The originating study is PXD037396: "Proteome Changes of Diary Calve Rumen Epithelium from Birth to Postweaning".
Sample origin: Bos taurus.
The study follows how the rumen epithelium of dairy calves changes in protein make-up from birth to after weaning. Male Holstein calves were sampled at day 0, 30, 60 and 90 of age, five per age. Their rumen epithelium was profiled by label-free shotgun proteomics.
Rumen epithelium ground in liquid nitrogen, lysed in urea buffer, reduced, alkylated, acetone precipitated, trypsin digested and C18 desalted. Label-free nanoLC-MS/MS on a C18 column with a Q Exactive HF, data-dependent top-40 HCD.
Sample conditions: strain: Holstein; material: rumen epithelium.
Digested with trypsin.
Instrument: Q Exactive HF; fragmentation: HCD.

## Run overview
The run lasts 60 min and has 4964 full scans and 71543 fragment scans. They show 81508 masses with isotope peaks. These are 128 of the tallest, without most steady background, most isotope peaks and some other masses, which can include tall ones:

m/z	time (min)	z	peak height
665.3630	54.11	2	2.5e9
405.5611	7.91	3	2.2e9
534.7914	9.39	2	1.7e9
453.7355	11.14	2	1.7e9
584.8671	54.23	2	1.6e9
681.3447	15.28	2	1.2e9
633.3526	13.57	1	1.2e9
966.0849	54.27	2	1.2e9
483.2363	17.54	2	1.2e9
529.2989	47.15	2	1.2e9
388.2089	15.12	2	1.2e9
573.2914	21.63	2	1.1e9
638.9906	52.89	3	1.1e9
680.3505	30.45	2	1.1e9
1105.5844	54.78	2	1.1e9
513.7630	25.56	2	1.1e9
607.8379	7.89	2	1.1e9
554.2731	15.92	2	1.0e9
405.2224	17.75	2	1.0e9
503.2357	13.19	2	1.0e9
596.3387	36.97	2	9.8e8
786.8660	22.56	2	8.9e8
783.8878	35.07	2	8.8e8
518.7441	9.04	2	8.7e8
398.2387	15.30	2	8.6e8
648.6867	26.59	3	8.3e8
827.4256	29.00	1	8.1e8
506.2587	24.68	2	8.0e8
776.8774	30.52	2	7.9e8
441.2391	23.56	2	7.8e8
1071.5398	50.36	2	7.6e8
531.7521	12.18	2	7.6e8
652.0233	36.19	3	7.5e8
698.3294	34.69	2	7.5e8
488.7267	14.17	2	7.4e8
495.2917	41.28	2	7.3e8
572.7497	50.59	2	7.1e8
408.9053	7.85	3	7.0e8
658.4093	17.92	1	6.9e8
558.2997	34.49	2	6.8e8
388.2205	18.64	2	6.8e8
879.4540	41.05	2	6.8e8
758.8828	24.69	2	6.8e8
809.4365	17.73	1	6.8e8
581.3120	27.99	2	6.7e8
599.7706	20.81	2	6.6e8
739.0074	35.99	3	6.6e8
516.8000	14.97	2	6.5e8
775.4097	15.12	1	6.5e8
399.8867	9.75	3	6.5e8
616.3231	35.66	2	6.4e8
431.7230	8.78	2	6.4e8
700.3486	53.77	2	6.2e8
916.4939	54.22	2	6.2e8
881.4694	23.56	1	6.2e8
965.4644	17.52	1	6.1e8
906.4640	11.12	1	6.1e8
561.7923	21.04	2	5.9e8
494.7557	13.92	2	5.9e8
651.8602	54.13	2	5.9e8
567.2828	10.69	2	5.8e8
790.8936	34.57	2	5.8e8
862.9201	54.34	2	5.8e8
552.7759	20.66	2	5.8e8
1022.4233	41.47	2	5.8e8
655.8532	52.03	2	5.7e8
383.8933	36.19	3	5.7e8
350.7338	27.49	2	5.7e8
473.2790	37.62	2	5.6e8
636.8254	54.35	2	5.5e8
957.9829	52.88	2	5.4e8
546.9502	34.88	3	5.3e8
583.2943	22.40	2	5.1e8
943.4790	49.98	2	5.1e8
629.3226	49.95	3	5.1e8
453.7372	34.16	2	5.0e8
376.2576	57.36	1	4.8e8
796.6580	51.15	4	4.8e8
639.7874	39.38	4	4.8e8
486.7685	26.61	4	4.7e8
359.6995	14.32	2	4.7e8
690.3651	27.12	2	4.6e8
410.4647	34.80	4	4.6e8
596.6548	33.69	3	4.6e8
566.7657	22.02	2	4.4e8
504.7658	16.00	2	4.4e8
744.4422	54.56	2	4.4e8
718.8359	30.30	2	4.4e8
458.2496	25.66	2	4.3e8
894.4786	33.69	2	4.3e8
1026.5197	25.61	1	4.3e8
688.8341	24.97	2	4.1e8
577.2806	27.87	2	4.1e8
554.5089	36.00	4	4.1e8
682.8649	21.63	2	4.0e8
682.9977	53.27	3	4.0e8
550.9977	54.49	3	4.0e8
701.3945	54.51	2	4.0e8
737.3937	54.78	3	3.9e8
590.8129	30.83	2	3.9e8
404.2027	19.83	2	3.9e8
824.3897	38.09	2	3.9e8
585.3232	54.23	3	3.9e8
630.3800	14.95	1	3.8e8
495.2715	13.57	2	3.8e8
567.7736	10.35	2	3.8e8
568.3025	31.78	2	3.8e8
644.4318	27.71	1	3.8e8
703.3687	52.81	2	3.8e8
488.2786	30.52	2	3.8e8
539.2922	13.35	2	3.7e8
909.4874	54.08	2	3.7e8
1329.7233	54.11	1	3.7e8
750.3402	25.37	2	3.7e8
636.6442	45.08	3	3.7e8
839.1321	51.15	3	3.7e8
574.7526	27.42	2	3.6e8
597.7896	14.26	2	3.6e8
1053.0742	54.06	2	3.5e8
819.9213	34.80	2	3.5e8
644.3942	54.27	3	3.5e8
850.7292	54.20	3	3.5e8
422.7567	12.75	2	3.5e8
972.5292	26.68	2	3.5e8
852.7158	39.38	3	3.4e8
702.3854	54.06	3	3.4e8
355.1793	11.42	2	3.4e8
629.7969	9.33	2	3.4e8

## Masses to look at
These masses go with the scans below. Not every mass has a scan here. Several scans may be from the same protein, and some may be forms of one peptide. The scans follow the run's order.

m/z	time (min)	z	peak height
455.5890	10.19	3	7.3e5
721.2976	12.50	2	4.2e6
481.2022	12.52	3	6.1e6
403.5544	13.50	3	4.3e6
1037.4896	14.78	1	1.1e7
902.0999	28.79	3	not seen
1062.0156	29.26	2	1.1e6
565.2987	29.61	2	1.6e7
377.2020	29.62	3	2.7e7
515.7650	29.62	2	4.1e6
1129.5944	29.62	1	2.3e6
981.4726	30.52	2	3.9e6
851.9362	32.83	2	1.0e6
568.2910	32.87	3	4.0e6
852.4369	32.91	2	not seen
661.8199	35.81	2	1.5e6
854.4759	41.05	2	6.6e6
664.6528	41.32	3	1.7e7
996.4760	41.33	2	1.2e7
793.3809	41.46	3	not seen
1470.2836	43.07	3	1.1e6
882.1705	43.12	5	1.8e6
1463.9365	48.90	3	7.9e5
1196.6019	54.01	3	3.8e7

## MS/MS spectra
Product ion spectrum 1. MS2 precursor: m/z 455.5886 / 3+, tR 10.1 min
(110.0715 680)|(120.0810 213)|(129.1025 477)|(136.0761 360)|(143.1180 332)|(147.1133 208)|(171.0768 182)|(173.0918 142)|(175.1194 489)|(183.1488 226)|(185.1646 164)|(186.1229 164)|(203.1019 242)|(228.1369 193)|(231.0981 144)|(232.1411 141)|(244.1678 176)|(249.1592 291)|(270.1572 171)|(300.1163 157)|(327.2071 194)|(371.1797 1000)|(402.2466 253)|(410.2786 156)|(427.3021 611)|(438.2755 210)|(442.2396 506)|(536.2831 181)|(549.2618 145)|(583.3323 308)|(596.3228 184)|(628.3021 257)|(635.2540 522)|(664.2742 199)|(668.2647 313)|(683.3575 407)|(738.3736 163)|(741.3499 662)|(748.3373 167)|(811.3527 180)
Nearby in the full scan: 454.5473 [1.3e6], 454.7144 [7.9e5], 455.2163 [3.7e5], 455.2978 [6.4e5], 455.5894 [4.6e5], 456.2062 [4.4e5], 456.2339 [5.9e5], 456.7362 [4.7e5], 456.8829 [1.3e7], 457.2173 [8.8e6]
Assignments: 175.1194 (y_1) | 402.2466 (y_4) | 270.1572 (y_5(2+)) | 596.3228 (y_6) | 683.3575 (y_7) | 228.1369 (b_4(2+)) | 583.3323 (b_5) | 110.0715 (imm(H))
Top candidate: RGLQQVSGHGGLR 99%
Source protein: NADH dehydrogenase [ubiquinone] 1 alpha subcomplex subunit 12 (NDUFA12, O97725)

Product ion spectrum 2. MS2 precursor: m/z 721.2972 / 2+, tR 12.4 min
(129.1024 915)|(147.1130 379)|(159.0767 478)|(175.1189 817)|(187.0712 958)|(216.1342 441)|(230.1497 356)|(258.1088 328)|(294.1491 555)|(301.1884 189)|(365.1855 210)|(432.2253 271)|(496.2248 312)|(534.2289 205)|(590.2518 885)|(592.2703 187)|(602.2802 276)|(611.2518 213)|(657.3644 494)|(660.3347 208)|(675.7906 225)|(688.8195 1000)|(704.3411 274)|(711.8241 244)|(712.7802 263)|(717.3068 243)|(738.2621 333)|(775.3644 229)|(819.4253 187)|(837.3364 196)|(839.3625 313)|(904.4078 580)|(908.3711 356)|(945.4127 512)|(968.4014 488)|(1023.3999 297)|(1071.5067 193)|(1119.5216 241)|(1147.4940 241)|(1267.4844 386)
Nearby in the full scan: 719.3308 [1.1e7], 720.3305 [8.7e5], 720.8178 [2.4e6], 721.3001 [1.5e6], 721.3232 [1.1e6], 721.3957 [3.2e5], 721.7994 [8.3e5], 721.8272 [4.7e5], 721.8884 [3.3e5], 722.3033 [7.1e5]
Assignments: 175.1189 (y_1) | 738.2621 (y_5) | 837.3364 (y_6) | 908.3711 (y_7) | 1023.3999 (y_8) | 590.2518 (y_9(2+)) | 534.2289 (b_4) | 704.3411 (b_6) | 1267.4844 (b_10) | 712.7802 (parent-NH3(2+))
Top candidate: FDRDAVC(+57.02)QC(+57.02)DR 99%
Source protein: Uridylate-specific endoribonuclease (ENDOU, A6QLQ8)

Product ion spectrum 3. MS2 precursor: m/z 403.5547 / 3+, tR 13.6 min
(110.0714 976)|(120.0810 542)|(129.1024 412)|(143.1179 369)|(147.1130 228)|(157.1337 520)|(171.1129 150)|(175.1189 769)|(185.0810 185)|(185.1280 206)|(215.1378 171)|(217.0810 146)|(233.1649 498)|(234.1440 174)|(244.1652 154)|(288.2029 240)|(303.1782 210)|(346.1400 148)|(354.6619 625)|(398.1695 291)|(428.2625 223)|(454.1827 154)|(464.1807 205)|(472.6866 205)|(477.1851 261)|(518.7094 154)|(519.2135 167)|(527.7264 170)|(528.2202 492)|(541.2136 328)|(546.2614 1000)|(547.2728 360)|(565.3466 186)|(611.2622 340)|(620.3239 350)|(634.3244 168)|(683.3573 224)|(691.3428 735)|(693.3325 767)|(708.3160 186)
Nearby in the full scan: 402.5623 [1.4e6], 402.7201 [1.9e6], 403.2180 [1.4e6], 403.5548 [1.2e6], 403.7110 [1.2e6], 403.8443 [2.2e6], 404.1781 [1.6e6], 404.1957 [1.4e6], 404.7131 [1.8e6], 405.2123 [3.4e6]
Assignments: 175.1189 (y_1) | 288.2029 (y_2) | 683.3573 (y_7) | 171.1129 (b_2) | 143.1179 (a_2) | 110.0714 (imm(H))
Top candidate: GLQQVSGHGGLR 90%
Source protein: NADH dehydrogenase [ubiquinone] 1 alpha subcomplex subunit 12 (NDUFA12, O97725)

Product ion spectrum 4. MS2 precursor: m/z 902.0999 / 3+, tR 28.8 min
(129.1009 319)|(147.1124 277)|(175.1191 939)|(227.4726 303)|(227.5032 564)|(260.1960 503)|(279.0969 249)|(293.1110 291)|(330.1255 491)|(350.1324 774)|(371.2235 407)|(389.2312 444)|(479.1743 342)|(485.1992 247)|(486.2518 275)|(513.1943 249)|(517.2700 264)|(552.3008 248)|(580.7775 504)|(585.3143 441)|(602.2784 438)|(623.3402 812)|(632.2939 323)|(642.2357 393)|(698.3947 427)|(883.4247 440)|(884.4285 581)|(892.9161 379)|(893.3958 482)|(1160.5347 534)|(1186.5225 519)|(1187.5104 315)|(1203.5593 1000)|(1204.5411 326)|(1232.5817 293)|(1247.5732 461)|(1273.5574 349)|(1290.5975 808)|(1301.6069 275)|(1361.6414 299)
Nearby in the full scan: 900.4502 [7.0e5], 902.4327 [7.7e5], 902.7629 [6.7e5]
Assignments: 175.1191 (y_1) | 517.2700 (y_4) | 632.2939 (y_5) | 1203.5593 (y_10) | 602.2784 (y_10(2+)) | 1290.5975 (y_11) | 486.2518 (b_4) | 585.3143 (b_5) | 698.3947 (b_6) | 1301.6069 (b_11) | 1186.5225 (y_10-NH3) | 1273.5574 (y_11-NH3)
Top candidate: KEDIVLNSQNC(+57.02)ISPSETR(+0.98)DQVDR 40%
Source protein: Uridylate-specific endoribonuclease (ENDOU, A6QLQ8), if the peptide is right

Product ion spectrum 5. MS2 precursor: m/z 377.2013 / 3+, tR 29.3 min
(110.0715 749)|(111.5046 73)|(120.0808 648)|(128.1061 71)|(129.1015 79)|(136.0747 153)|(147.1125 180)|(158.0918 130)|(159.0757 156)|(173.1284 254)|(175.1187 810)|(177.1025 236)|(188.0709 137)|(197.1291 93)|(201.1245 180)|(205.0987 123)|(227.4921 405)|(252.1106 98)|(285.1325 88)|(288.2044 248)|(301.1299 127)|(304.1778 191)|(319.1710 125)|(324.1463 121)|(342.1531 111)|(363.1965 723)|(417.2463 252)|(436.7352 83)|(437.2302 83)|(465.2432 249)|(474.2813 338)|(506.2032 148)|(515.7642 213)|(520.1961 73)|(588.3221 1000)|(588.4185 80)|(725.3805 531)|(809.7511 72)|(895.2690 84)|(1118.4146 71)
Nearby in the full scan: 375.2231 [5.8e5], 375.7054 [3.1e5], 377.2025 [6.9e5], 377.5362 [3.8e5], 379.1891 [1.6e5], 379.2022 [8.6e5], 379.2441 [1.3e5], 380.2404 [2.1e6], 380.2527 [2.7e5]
Assignments: 175.1187 (y_1) | 288.2044 (y_2) | 474.2813 (y_3) | 588.3221 (y_4) | 725.3805 (y_5) | 363.1965 (y_5(2+)) | 436.7352 (y_6(2+)) | 465.2432 (y_7(2+)) | 515.7642 (y_8(2+)) | 201.1245 (b_2) | 158.0918 (y_1-NH3) | 173.1284 (a_2) | 159.0757 (int(TG)) | 177.1025 (int(GF-CO)) | 205.0987 (int(GF)) | 252.1106 (int(HN)) | 285.1325 (int(FH)) | 301.1299 (int(NW)) | 110.0715 (imm(H)) | 120.0808 (imm(F))
Top candidate: VTGFHNWIR 99%
Source protein: Uridylate-specific endoribonuclease (ENDOU, A6QLQ8)

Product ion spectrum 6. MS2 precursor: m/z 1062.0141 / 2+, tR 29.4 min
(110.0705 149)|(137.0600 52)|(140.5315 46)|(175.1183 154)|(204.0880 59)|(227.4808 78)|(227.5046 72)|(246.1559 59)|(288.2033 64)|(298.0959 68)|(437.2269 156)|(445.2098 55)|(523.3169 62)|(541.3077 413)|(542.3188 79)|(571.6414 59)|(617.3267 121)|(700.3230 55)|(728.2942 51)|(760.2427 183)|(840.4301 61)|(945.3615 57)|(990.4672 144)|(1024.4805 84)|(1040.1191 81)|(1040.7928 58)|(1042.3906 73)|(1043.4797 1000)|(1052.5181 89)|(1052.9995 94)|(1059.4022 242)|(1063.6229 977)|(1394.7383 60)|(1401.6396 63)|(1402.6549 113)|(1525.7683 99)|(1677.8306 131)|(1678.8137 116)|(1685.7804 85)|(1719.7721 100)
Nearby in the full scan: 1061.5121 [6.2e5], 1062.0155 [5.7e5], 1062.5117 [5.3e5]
Assignments: 175.1183 (y_1) | 246.1559 (y_2) | 541.3077 (y_5) | 1063.6229 (y_10) | 1394.7383 (y_13) | 1525.7683 (y_14) | 1685.7804 (y_15) | 437.2269 (b_3) | 728.2942 (b_5) | 1059.4022 (b_8) | 523.3169 (y_10-H2O(2+)) | 1052.5181 (parent-H2O(2+)) | 1052.9995 (parent-NH3(2+)) | 298.0959 (int(HC(+57.02))) | 110.0705 (imm(H))
Top candidate: WLHC(+57.02)MTDDPPTVKPPTAR with an M+1 precursor 90%
Source protein: NADH dehydrogenase [ubiquinone] 1 alpha subcomplex subunit 12 (NDUFA12, O97725)

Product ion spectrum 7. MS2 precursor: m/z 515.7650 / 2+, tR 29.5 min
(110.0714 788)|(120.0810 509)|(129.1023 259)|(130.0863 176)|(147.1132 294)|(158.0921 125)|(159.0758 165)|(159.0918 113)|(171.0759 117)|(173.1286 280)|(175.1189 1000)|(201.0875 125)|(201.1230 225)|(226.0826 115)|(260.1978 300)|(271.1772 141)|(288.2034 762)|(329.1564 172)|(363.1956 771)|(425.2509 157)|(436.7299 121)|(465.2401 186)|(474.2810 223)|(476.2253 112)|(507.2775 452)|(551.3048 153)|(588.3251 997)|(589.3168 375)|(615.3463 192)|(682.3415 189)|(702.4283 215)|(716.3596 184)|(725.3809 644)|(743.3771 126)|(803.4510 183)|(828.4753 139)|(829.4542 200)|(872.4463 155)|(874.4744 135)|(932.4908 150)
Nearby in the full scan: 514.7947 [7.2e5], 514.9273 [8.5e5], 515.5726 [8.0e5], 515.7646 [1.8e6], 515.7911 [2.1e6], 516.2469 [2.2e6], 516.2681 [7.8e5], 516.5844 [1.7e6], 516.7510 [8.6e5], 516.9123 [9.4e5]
Relative to scan 5, this peptide measures about 99.07 Da lighter. The two peak together, so the shorter may have broken off the longer in the ion source. The peaks in common include scan 5's y_1, y_2, y_3, y_4, y_5, y_5(2+), y_6(2+) and y_7(2+).
Assignments: 175.1189 (y_1) | 288.2034 (y_2) | 474.2810 (y_3) | 588.3251 (y_4) | 725.3809 (y_5) | 363.1956 (y_5(2+)) | 872.4463 (y_6) | 436.7299 (y_6(2+)) | 465.2401 (y_7(2+)) | 159.0758 (b_2) | 158.0921 (y_1-NH3) | 271.1772 (y_2-NH3) | 110.0714 (imm(H)) | 120.0810 (imm(F)) | 159.0918 (imm(W))
Top candidate: TGFHNWIR 99%
Source protein: Uridylate-specific endoribonuclease (ENDOU, A6QLQ8)

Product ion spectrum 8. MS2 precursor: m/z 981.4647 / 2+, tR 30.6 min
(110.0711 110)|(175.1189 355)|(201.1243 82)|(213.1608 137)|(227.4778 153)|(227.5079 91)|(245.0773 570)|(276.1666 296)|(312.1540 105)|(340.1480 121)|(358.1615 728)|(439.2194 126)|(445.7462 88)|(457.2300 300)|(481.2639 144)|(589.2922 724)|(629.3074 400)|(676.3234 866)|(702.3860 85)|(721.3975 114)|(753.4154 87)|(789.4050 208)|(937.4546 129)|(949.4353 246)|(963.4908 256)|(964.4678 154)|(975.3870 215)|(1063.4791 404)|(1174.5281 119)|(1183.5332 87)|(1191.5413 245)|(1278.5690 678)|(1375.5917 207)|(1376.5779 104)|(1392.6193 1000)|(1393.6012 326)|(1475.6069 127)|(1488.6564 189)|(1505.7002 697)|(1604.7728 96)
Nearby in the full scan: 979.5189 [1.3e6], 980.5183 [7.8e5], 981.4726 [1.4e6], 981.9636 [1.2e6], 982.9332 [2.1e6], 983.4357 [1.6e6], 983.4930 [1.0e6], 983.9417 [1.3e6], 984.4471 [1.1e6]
Assignments: 175.1189 (y_1) | 276.1666 (y_2) | 589.2922 (y_5) | 676.3234 (y_6) | 789.4050 (y_7) | 949.4353 (y_8) | 1063.4791 (y_9) | 1191.5413 (y_10) | 1278.5690 (y_11) | 1392.6193 (y_12) | 1505.7002 (y_13) | 1604.7728 (y_14) | 245.0773 (b_2) | 358.1615 (b_3) | 457.2300 (b_4) | 1174.5281 (y_10-NH3) | 1375.5917 (y_12-NH3) | 1488.6564 (y_13-NH3) | 340.1480 (b_3-H2O) | 439.2194 (b_4-H2O) | 201.1243 (int(IS)) | 213.1608 (int(IV))
Top candidate: EDIVLNSQNC(+57.02)ISPSETR 99%
Source protein: Uridylate-specific endoribonuclease (ENDOU, A6QLQ8)

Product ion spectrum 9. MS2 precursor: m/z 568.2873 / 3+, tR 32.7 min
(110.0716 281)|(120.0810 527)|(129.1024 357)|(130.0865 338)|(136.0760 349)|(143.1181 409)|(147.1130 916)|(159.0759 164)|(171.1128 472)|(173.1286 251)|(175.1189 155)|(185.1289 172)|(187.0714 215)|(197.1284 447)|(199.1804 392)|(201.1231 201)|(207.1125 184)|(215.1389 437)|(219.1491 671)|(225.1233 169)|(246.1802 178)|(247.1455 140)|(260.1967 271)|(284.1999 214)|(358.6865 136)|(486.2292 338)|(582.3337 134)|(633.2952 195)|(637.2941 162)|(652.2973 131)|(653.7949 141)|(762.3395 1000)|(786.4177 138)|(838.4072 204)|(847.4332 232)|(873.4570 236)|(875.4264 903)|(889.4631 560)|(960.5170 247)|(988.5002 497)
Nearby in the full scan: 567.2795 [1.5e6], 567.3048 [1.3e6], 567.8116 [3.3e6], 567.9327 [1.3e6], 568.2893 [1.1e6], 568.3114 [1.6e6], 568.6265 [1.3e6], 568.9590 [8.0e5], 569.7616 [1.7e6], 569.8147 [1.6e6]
Assignments: 147.1130 (y_1) | 582.3337 (y_6) | 786.4177 (y_8) | 873.4570 (y_9) | 988.5002 (y_10) | 653.7949 (y_13(2+)) | 171.1128 (b_2) | 284.1999 (b_3) | 129.1024 (y_1-H2O) | 130.0865 (y_1-NH3) | 201.1231 (y_2-NH3) | 486.2292 (y_10-NH3(2+)) | 143.1181 (a_2) | 110.0716 (imm(H)) | 120.0810 (imm(F))
Top candidate: AVLITGC(+57.02)DSGFGHGLAK 99%
Source protein: 17-beta hydroxysteroid dehydrogenase 2 (HSD17B2, Q0PHW6)

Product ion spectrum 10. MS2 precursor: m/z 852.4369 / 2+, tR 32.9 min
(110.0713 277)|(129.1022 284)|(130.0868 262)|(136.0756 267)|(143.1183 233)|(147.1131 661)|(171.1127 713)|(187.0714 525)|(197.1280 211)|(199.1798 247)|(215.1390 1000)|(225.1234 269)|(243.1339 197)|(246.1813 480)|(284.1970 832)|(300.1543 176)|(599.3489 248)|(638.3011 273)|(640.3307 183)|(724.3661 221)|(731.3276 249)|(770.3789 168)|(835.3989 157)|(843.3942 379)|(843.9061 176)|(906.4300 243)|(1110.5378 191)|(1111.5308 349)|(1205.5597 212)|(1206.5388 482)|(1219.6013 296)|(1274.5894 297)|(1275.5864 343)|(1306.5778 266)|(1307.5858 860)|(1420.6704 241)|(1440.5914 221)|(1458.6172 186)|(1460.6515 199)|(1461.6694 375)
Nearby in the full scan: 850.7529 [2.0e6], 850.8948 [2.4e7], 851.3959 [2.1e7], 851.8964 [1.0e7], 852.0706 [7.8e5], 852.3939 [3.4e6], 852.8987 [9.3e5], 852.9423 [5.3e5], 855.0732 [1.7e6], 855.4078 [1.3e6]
Assignments: 147.1131 (y_1) | 1306.5778 (y_13) | 171.1127 (b_2) | 284.1970 (b_3) | 129.1022 (y_1-H2O) | 130.0868 (y_1-NH3) | 143.1183 (a_2) | 110.0713 (imm(H)) | 1307.5858 (y_13+i)
Top candidate: AVLITGC(+57.02)DSGFGHGLAK with an M+1 precursor 65%
Source protein: 17-beta hydroxysteroid dehydrogenase 2 (HSD17B2, Q0PHW6), if the peptide is right

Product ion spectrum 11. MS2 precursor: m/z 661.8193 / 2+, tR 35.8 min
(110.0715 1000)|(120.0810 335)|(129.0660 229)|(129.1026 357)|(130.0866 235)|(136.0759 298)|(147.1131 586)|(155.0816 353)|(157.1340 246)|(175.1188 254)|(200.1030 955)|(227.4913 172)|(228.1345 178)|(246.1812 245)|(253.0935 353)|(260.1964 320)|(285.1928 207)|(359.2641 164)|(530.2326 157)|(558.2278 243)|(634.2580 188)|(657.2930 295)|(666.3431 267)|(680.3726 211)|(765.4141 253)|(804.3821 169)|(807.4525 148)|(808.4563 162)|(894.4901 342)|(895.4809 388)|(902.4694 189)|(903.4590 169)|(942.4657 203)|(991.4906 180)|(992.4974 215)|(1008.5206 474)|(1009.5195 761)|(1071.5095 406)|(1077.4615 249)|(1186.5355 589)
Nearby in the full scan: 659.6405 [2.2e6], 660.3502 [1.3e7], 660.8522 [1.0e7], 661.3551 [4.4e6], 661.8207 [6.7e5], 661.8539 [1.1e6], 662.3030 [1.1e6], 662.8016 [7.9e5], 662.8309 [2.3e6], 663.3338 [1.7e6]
Assignments: 147.1131 (y_1) | 246.1812 (y_2) | 666.3431 (y_6) | 765.4141 (y_7) | 902.4694 (y_8) | 558.2278 (b_5) | 657.2930 (b_6) | 1077.4615 (b_10) | 129.1026 (y_1-H2O) | 130.0866 (y_1-NH3) | 530.2326 (b_10-H2O(2+)) | 110.0715 (imm(H)) | 120.0810 (imm(F))
Top candidate: SGFEHVFSGEVK 99%
Source protein: Uridylate-specific endoribonuclease (ENDOU, A6QLQ8)

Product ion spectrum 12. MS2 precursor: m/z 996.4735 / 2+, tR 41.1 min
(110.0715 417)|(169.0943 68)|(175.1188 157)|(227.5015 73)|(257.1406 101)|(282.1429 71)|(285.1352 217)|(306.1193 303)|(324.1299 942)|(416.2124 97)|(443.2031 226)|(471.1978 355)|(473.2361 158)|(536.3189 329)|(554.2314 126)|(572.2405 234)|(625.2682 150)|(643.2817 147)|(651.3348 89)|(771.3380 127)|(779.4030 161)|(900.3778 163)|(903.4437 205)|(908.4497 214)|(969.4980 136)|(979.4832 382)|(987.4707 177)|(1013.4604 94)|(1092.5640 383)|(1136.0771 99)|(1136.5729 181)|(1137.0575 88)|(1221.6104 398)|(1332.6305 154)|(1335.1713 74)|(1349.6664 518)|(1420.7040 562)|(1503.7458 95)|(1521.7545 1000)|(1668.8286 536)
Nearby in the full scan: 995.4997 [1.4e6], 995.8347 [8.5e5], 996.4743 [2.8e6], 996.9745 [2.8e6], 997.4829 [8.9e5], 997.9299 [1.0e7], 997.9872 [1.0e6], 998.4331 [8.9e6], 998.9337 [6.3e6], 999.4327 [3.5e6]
Assignments: 175.1188 (y_1) | 536.3189 (y_4) | 779.4030 (y_6) | 908.4497 (y_7) | 979.4832 (y_8) | 1092.5640 (y_9) | 1221.6104 (y_10) | 1349.6664 (y_11) | 1420.7040 (y_12) | 1521.7545 (y_13) | 1668.8286 (y_14) | 903.4437 (y_15(2+)) | 324.1299 (b_3) | 471.1978 (b_4) | 572.2405 (b_5) | 643.2817 (b_6) | 771.3380 (b_7) | 900.3778 (b_8) | 1013.4604 (b_9) | 1332.6305 (y_11-NH3) | 1503.7458 (y_13-H2O) | 306.1193 (b_3-H2O) | 554.2314 (b_5-H2O) | 625.2682 (b_6-H2O) | 443.2031 (a_4) | 987.4707 (parent-H2O(2+)) | 257.1406 (int(HF-CO)) | 285.1352 (int(HF)) | 110.0715 (imm(H))
Top candidate: GEHFTAQELAEQDTFLR 99%
Source protein: Uridylate-specific endoribonuclease (ENDOU, A6QLQ8)

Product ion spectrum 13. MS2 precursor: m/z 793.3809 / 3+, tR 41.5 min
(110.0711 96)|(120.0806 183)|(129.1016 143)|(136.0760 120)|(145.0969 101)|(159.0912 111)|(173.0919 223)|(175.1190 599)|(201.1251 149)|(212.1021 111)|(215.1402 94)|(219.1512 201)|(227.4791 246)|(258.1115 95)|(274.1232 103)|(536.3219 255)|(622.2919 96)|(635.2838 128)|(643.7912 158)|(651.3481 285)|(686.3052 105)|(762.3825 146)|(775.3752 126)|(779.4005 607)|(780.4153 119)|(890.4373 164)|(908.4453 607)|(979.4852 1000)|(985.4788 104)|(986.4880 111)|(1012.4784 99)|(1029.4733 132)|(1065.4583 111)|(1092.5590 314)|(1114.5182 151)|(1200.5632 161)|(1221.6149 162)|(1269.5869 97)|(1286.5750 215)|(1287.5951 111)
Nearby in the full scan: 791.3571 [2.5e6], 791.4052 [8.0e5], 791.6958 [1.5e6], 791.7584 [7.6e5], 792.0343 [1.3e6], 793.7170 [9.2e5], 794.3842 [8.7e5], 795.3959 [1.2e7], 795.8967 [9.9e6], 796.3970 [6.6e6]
Relative to scan 12, this peptide measures about 386.19 Da heavier. The peaks in common include that scan's y_1, y_4, y_6, y_7, y_8, y_9 and y_10. Moved by the same mass: that scan's b_6 to 1029.4733 (b_10 here), b_8 to 1286.5750 (b_12 here).
Assignments: 175.1190 (y_1) | 536.3219 (y_4) | 651.3481 (y_5) | 779.4005 (y_6) | 908.4453 (y_7) | 979.4852 (y_8) | 1092.5590 (y_9) | 1221.6149 (y_10) | 173.0919 (b_2) | 1029.4733 (b_10) | 1286.5750 (b_12) | 643.7912 (b_12(2+)) | 762.3825 (y_6-NH3) | 890.4373 (y_7-H2O) | 212.1021 (b_3-H2O) | 635.2838 (b_12-NH3(2+)) | 145.0969 (a_2) | 110.0711 (imm(H)) | 120.0806 (imm(F))
Top candidate: ATGR(+0.98)GEHFTAQELAEQDTFLR 90%
Source protein: Uridylate-specific endoribonuclease (ENDOU, A6QLQ8)

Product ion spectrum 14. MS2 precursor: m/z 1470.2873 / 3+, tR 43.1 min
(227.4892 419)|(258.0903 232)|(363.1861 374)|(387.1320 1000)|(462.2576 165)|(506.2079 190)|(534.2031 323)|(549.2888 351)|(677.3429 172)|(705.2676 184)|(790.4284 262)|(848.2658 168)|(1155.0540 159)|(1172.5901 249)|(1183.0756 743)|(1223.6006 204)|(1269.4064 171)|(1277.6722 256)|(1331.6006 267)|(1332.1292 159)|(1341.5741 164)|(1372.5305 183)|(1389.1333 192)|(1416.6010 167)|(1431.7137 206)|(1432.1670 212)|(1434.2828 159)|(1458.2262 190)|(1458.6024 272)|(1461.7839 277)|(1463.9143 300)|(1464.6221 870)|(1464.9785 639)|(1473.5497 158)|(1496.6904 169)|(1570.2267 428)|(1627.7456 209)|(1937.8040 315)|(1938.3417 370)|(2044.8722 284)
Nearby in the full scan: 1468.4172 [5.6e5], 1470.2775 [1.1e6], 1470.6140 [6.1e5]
Assignments: 363.1861 (y_3) | 462.2576 (y_4) | 549.2888 (y_5) | 677.3429 (y_6) | 790.4284 (y_7) | 1277.6722 (y_11) | 1461.7839 (y_13) | 1331.6006 (y_24(2+)) | 258.0903 (b_2) | 387.1320 (b_3) | 534.2031 (b_4) | 705.2676 (b_6) | 1269.4064 (b_10) | 1473.5497 (b_25(2+)) | 848.2658 (b_7-NH3) | 506.2079 (a_4) | 1463.9143 (parent-NH3(3+))
Top candidate: C(+57.02)PEFGNC(+57.02)C(+57.02)EDFESLC(+57.02)GHEGFSHSSDAITKEELQSVSEK with an M+2 precursor 90%
Source protein: Uridylate-specific endoribonuclease (ENDOU, A6QLQ8)

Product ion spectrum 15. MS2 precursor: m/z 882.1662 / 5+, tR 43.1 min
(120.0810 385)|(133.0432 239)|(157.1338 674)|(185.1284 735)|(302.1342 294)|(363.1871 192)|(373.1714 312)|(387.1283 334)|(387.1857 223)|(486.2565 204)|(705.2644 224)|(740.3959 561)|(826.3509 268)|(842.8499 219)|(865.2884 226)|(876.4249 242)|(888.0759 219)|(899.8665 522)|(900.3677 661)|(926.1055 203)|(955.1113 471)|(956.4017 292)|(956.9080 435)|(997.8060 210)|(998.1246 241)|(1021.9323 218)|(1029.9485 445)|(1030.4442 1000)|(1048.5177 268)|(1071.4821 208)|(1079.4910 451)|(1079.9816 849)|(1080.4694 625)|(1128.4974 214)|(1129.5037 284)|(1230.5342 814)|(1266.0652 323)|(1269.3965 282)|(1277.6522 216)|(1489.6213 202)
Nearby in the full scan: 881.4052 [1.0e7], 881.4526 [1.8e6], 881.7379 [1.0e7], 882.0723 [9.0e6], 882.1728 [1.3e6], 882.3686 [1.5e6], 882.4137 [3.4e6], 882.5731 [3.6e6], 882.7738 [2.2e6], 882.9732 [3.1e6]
Assignments: 363.1871 (y_3) | 1048.5177 (y_9) | 1277.6522 (y_11) | 888.0759 (y_24(3+)) | 997.8060 (y_27(3+)) | 387.1283 (b_3) | 705.2644 (b_6) | 865.2884 (b_7) | 1269.3965 (b_10) | 133.0432 (a_1) | 120.0810 (imm(F))
Top candidate: C(+57.02)PEFGNC(+57.02)C(+57.02)EDFESLC(+57.02)GHEGFSHSSDAITKEELQSVSEK 60%
Source protein: Uridylate-specific endoribonuclease (ENDOU, A6QLQ8), if the peptide is right

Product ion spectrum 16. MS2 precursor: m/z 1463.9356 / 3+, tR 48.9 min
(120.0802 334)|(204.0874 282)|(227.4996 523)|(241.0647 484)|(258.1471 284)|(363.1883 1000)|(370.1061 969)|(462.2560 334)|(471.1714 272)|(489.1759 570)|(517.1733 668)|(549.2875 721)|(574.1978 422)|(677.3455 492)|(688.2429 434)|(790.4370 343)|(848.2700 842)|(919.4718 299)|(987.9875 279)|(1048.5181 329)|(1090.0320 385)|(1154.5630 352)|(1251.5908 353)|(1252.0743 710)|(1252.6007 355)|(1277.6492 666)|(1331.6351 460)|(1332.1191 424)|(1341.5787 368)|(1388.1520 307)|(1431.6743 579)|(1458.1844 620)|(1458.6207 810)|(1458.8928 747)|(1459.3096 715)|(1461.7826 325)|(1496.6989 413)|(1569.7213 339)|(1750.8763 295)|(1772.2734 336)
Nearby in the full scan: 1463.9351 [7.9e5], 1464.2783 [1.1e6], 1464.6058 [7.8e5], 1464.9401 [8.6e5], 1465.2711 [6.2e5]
Assignments: 363.1883 (y_3) | 462.2560 (y_4) | 549.2875 (y_5) | 677.3455 (y_6) | 790.4370 (y_7) | 919.4718 (y_8) | 1048.5181 (y_9) | 1277.6492 (y_11) | 1461.7826 (y_13) | 1750.8763 (y_16) | 987.9875 (y_18(2+)) | 1090.0320 (y_20(2+)) | 1154.5630 (y_21(2+)) | 1251.5908 (y_23(2+)) | 1388.1520 (y_25(2+)) | 1431.6743 (y_26(2+)) | 1569.7213 (y_28(2+)) | 241.0647 (b_2) | 370.1061 (b_3) | 517.1733 (b_4) | 574.1978 (b_5) | 688.2429 (b_6) | 848.2700 (b_7) | 258.1471 (y_2-H2O) | 120.0802 (imm(F))
Top candidate: C(+39.99)PEFGNC(+57.02)C(+57.02)EDFESLC(+57.02)GHEGFSHSSDAITKEELQSVSEK 75%
Source protein: Uridylate-specific endoribonuclease (ENDOU, A6QLQ8), if the peptide is right

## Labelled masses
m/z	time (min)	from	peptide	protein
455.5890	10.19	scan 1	RGLQQVSGHGGLR	NDUFA12
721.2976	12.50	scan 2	FDRDAVC(+57.02)QC(+57.02)DR	ENDOU
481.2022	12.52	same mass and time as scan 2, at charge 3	FDRDAVC(+57.02)QC(+57.02)DR	ENDOU
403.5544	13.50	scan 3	GLQQVSGHGGLR	NDUFA12
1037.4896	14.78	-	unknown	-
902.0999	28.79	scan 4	KEDIVLNSQNC(+57.02)ISPSETR(+0.98)DQVDR (only a guess)	ENDOU, if the peptide is right
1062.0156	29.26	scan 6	WLHC(+57.02)MTDDPPTVKPPTAR with an M+1 precursor	NDUFA12
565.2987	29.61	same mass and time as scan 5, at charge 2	VTGFHNWIR	ENDOU
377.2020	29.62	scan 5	VTGFHNWIR	ENDOU
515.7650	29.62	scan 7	TGFHNWIR	ENDOU
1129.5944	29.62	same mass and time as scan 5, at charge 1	VTGFHNWIR	ENDOU
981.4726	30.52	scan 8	EDIVLNSQNC(+57.02)ISPSETR	ENDOU
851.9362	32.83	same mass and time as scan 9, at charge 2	AVLITGC(+57.02)DSGFGHGLAK	HSD17B2
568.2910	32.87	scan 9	AVLITGC(+57.02)DSGFGHGLAK	HSD17B2
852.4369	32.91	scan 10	AVLITGC(+57.02)DSGFGHGLAK with an M+1 precursor (uncertain)	HSD17B2, if the peptide is right
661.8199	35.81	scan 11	SGFEHVFSGEVK	ENDOU
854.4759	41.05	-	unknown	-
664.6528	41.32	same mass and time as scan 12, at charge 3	GEHFTAQELAEQDTFLR	ENDOU
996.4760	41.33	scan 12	GEHFTAQELAEQDTFLR	ENDOU
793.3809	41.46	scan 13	ATGR(+0.98)GEHFTAQELAEQDTFLR	ENDOU
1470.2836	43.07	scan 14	C(+57.02)PEFGNC(+57.02)C(+57.02)EDFESLC(+57.02)GHEGFSHSSDAITKEELQSVSEK with an M+2 precursor	ENDOU
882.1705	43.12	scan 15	C(+57.02)PEFGNC(+57.02)C(+57.02)EDFESLC(+57.02)GHEGFSHSSDAITKEELQSVSEK (uncertain)	ENDOU, if the peptide is right
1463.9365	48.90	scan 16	C(+39.99)PEFGNC(+57.02)C(+57.02)EDFESLC(+57.02)GHEGFSHSSDAITKEELQSVSEK (uncertain)	ENDOU, if the peptide is right
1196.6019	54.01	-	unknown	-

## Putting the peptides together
- Scans 1, 3 and 6: 3 peptides of NADH dehydrogenase [ubiquinone] 1 alpha subcomplex subunit 12 (NDUFA12, O97725). These scans cover residues 9-21 and 89-106 of its 145 residues.
- Scans 2, 5, 7, 8, 11, 12, 13 and 14: 8 peptides of Uridylate-specific endoribonuclease (ENDOU, A6QLQ8). These scans cover residues 32-42, 112-149, 161-177, 214-234, 283-294 and 298-306 of its 413 residues. Scans 4, 15 and 16 may belong here too.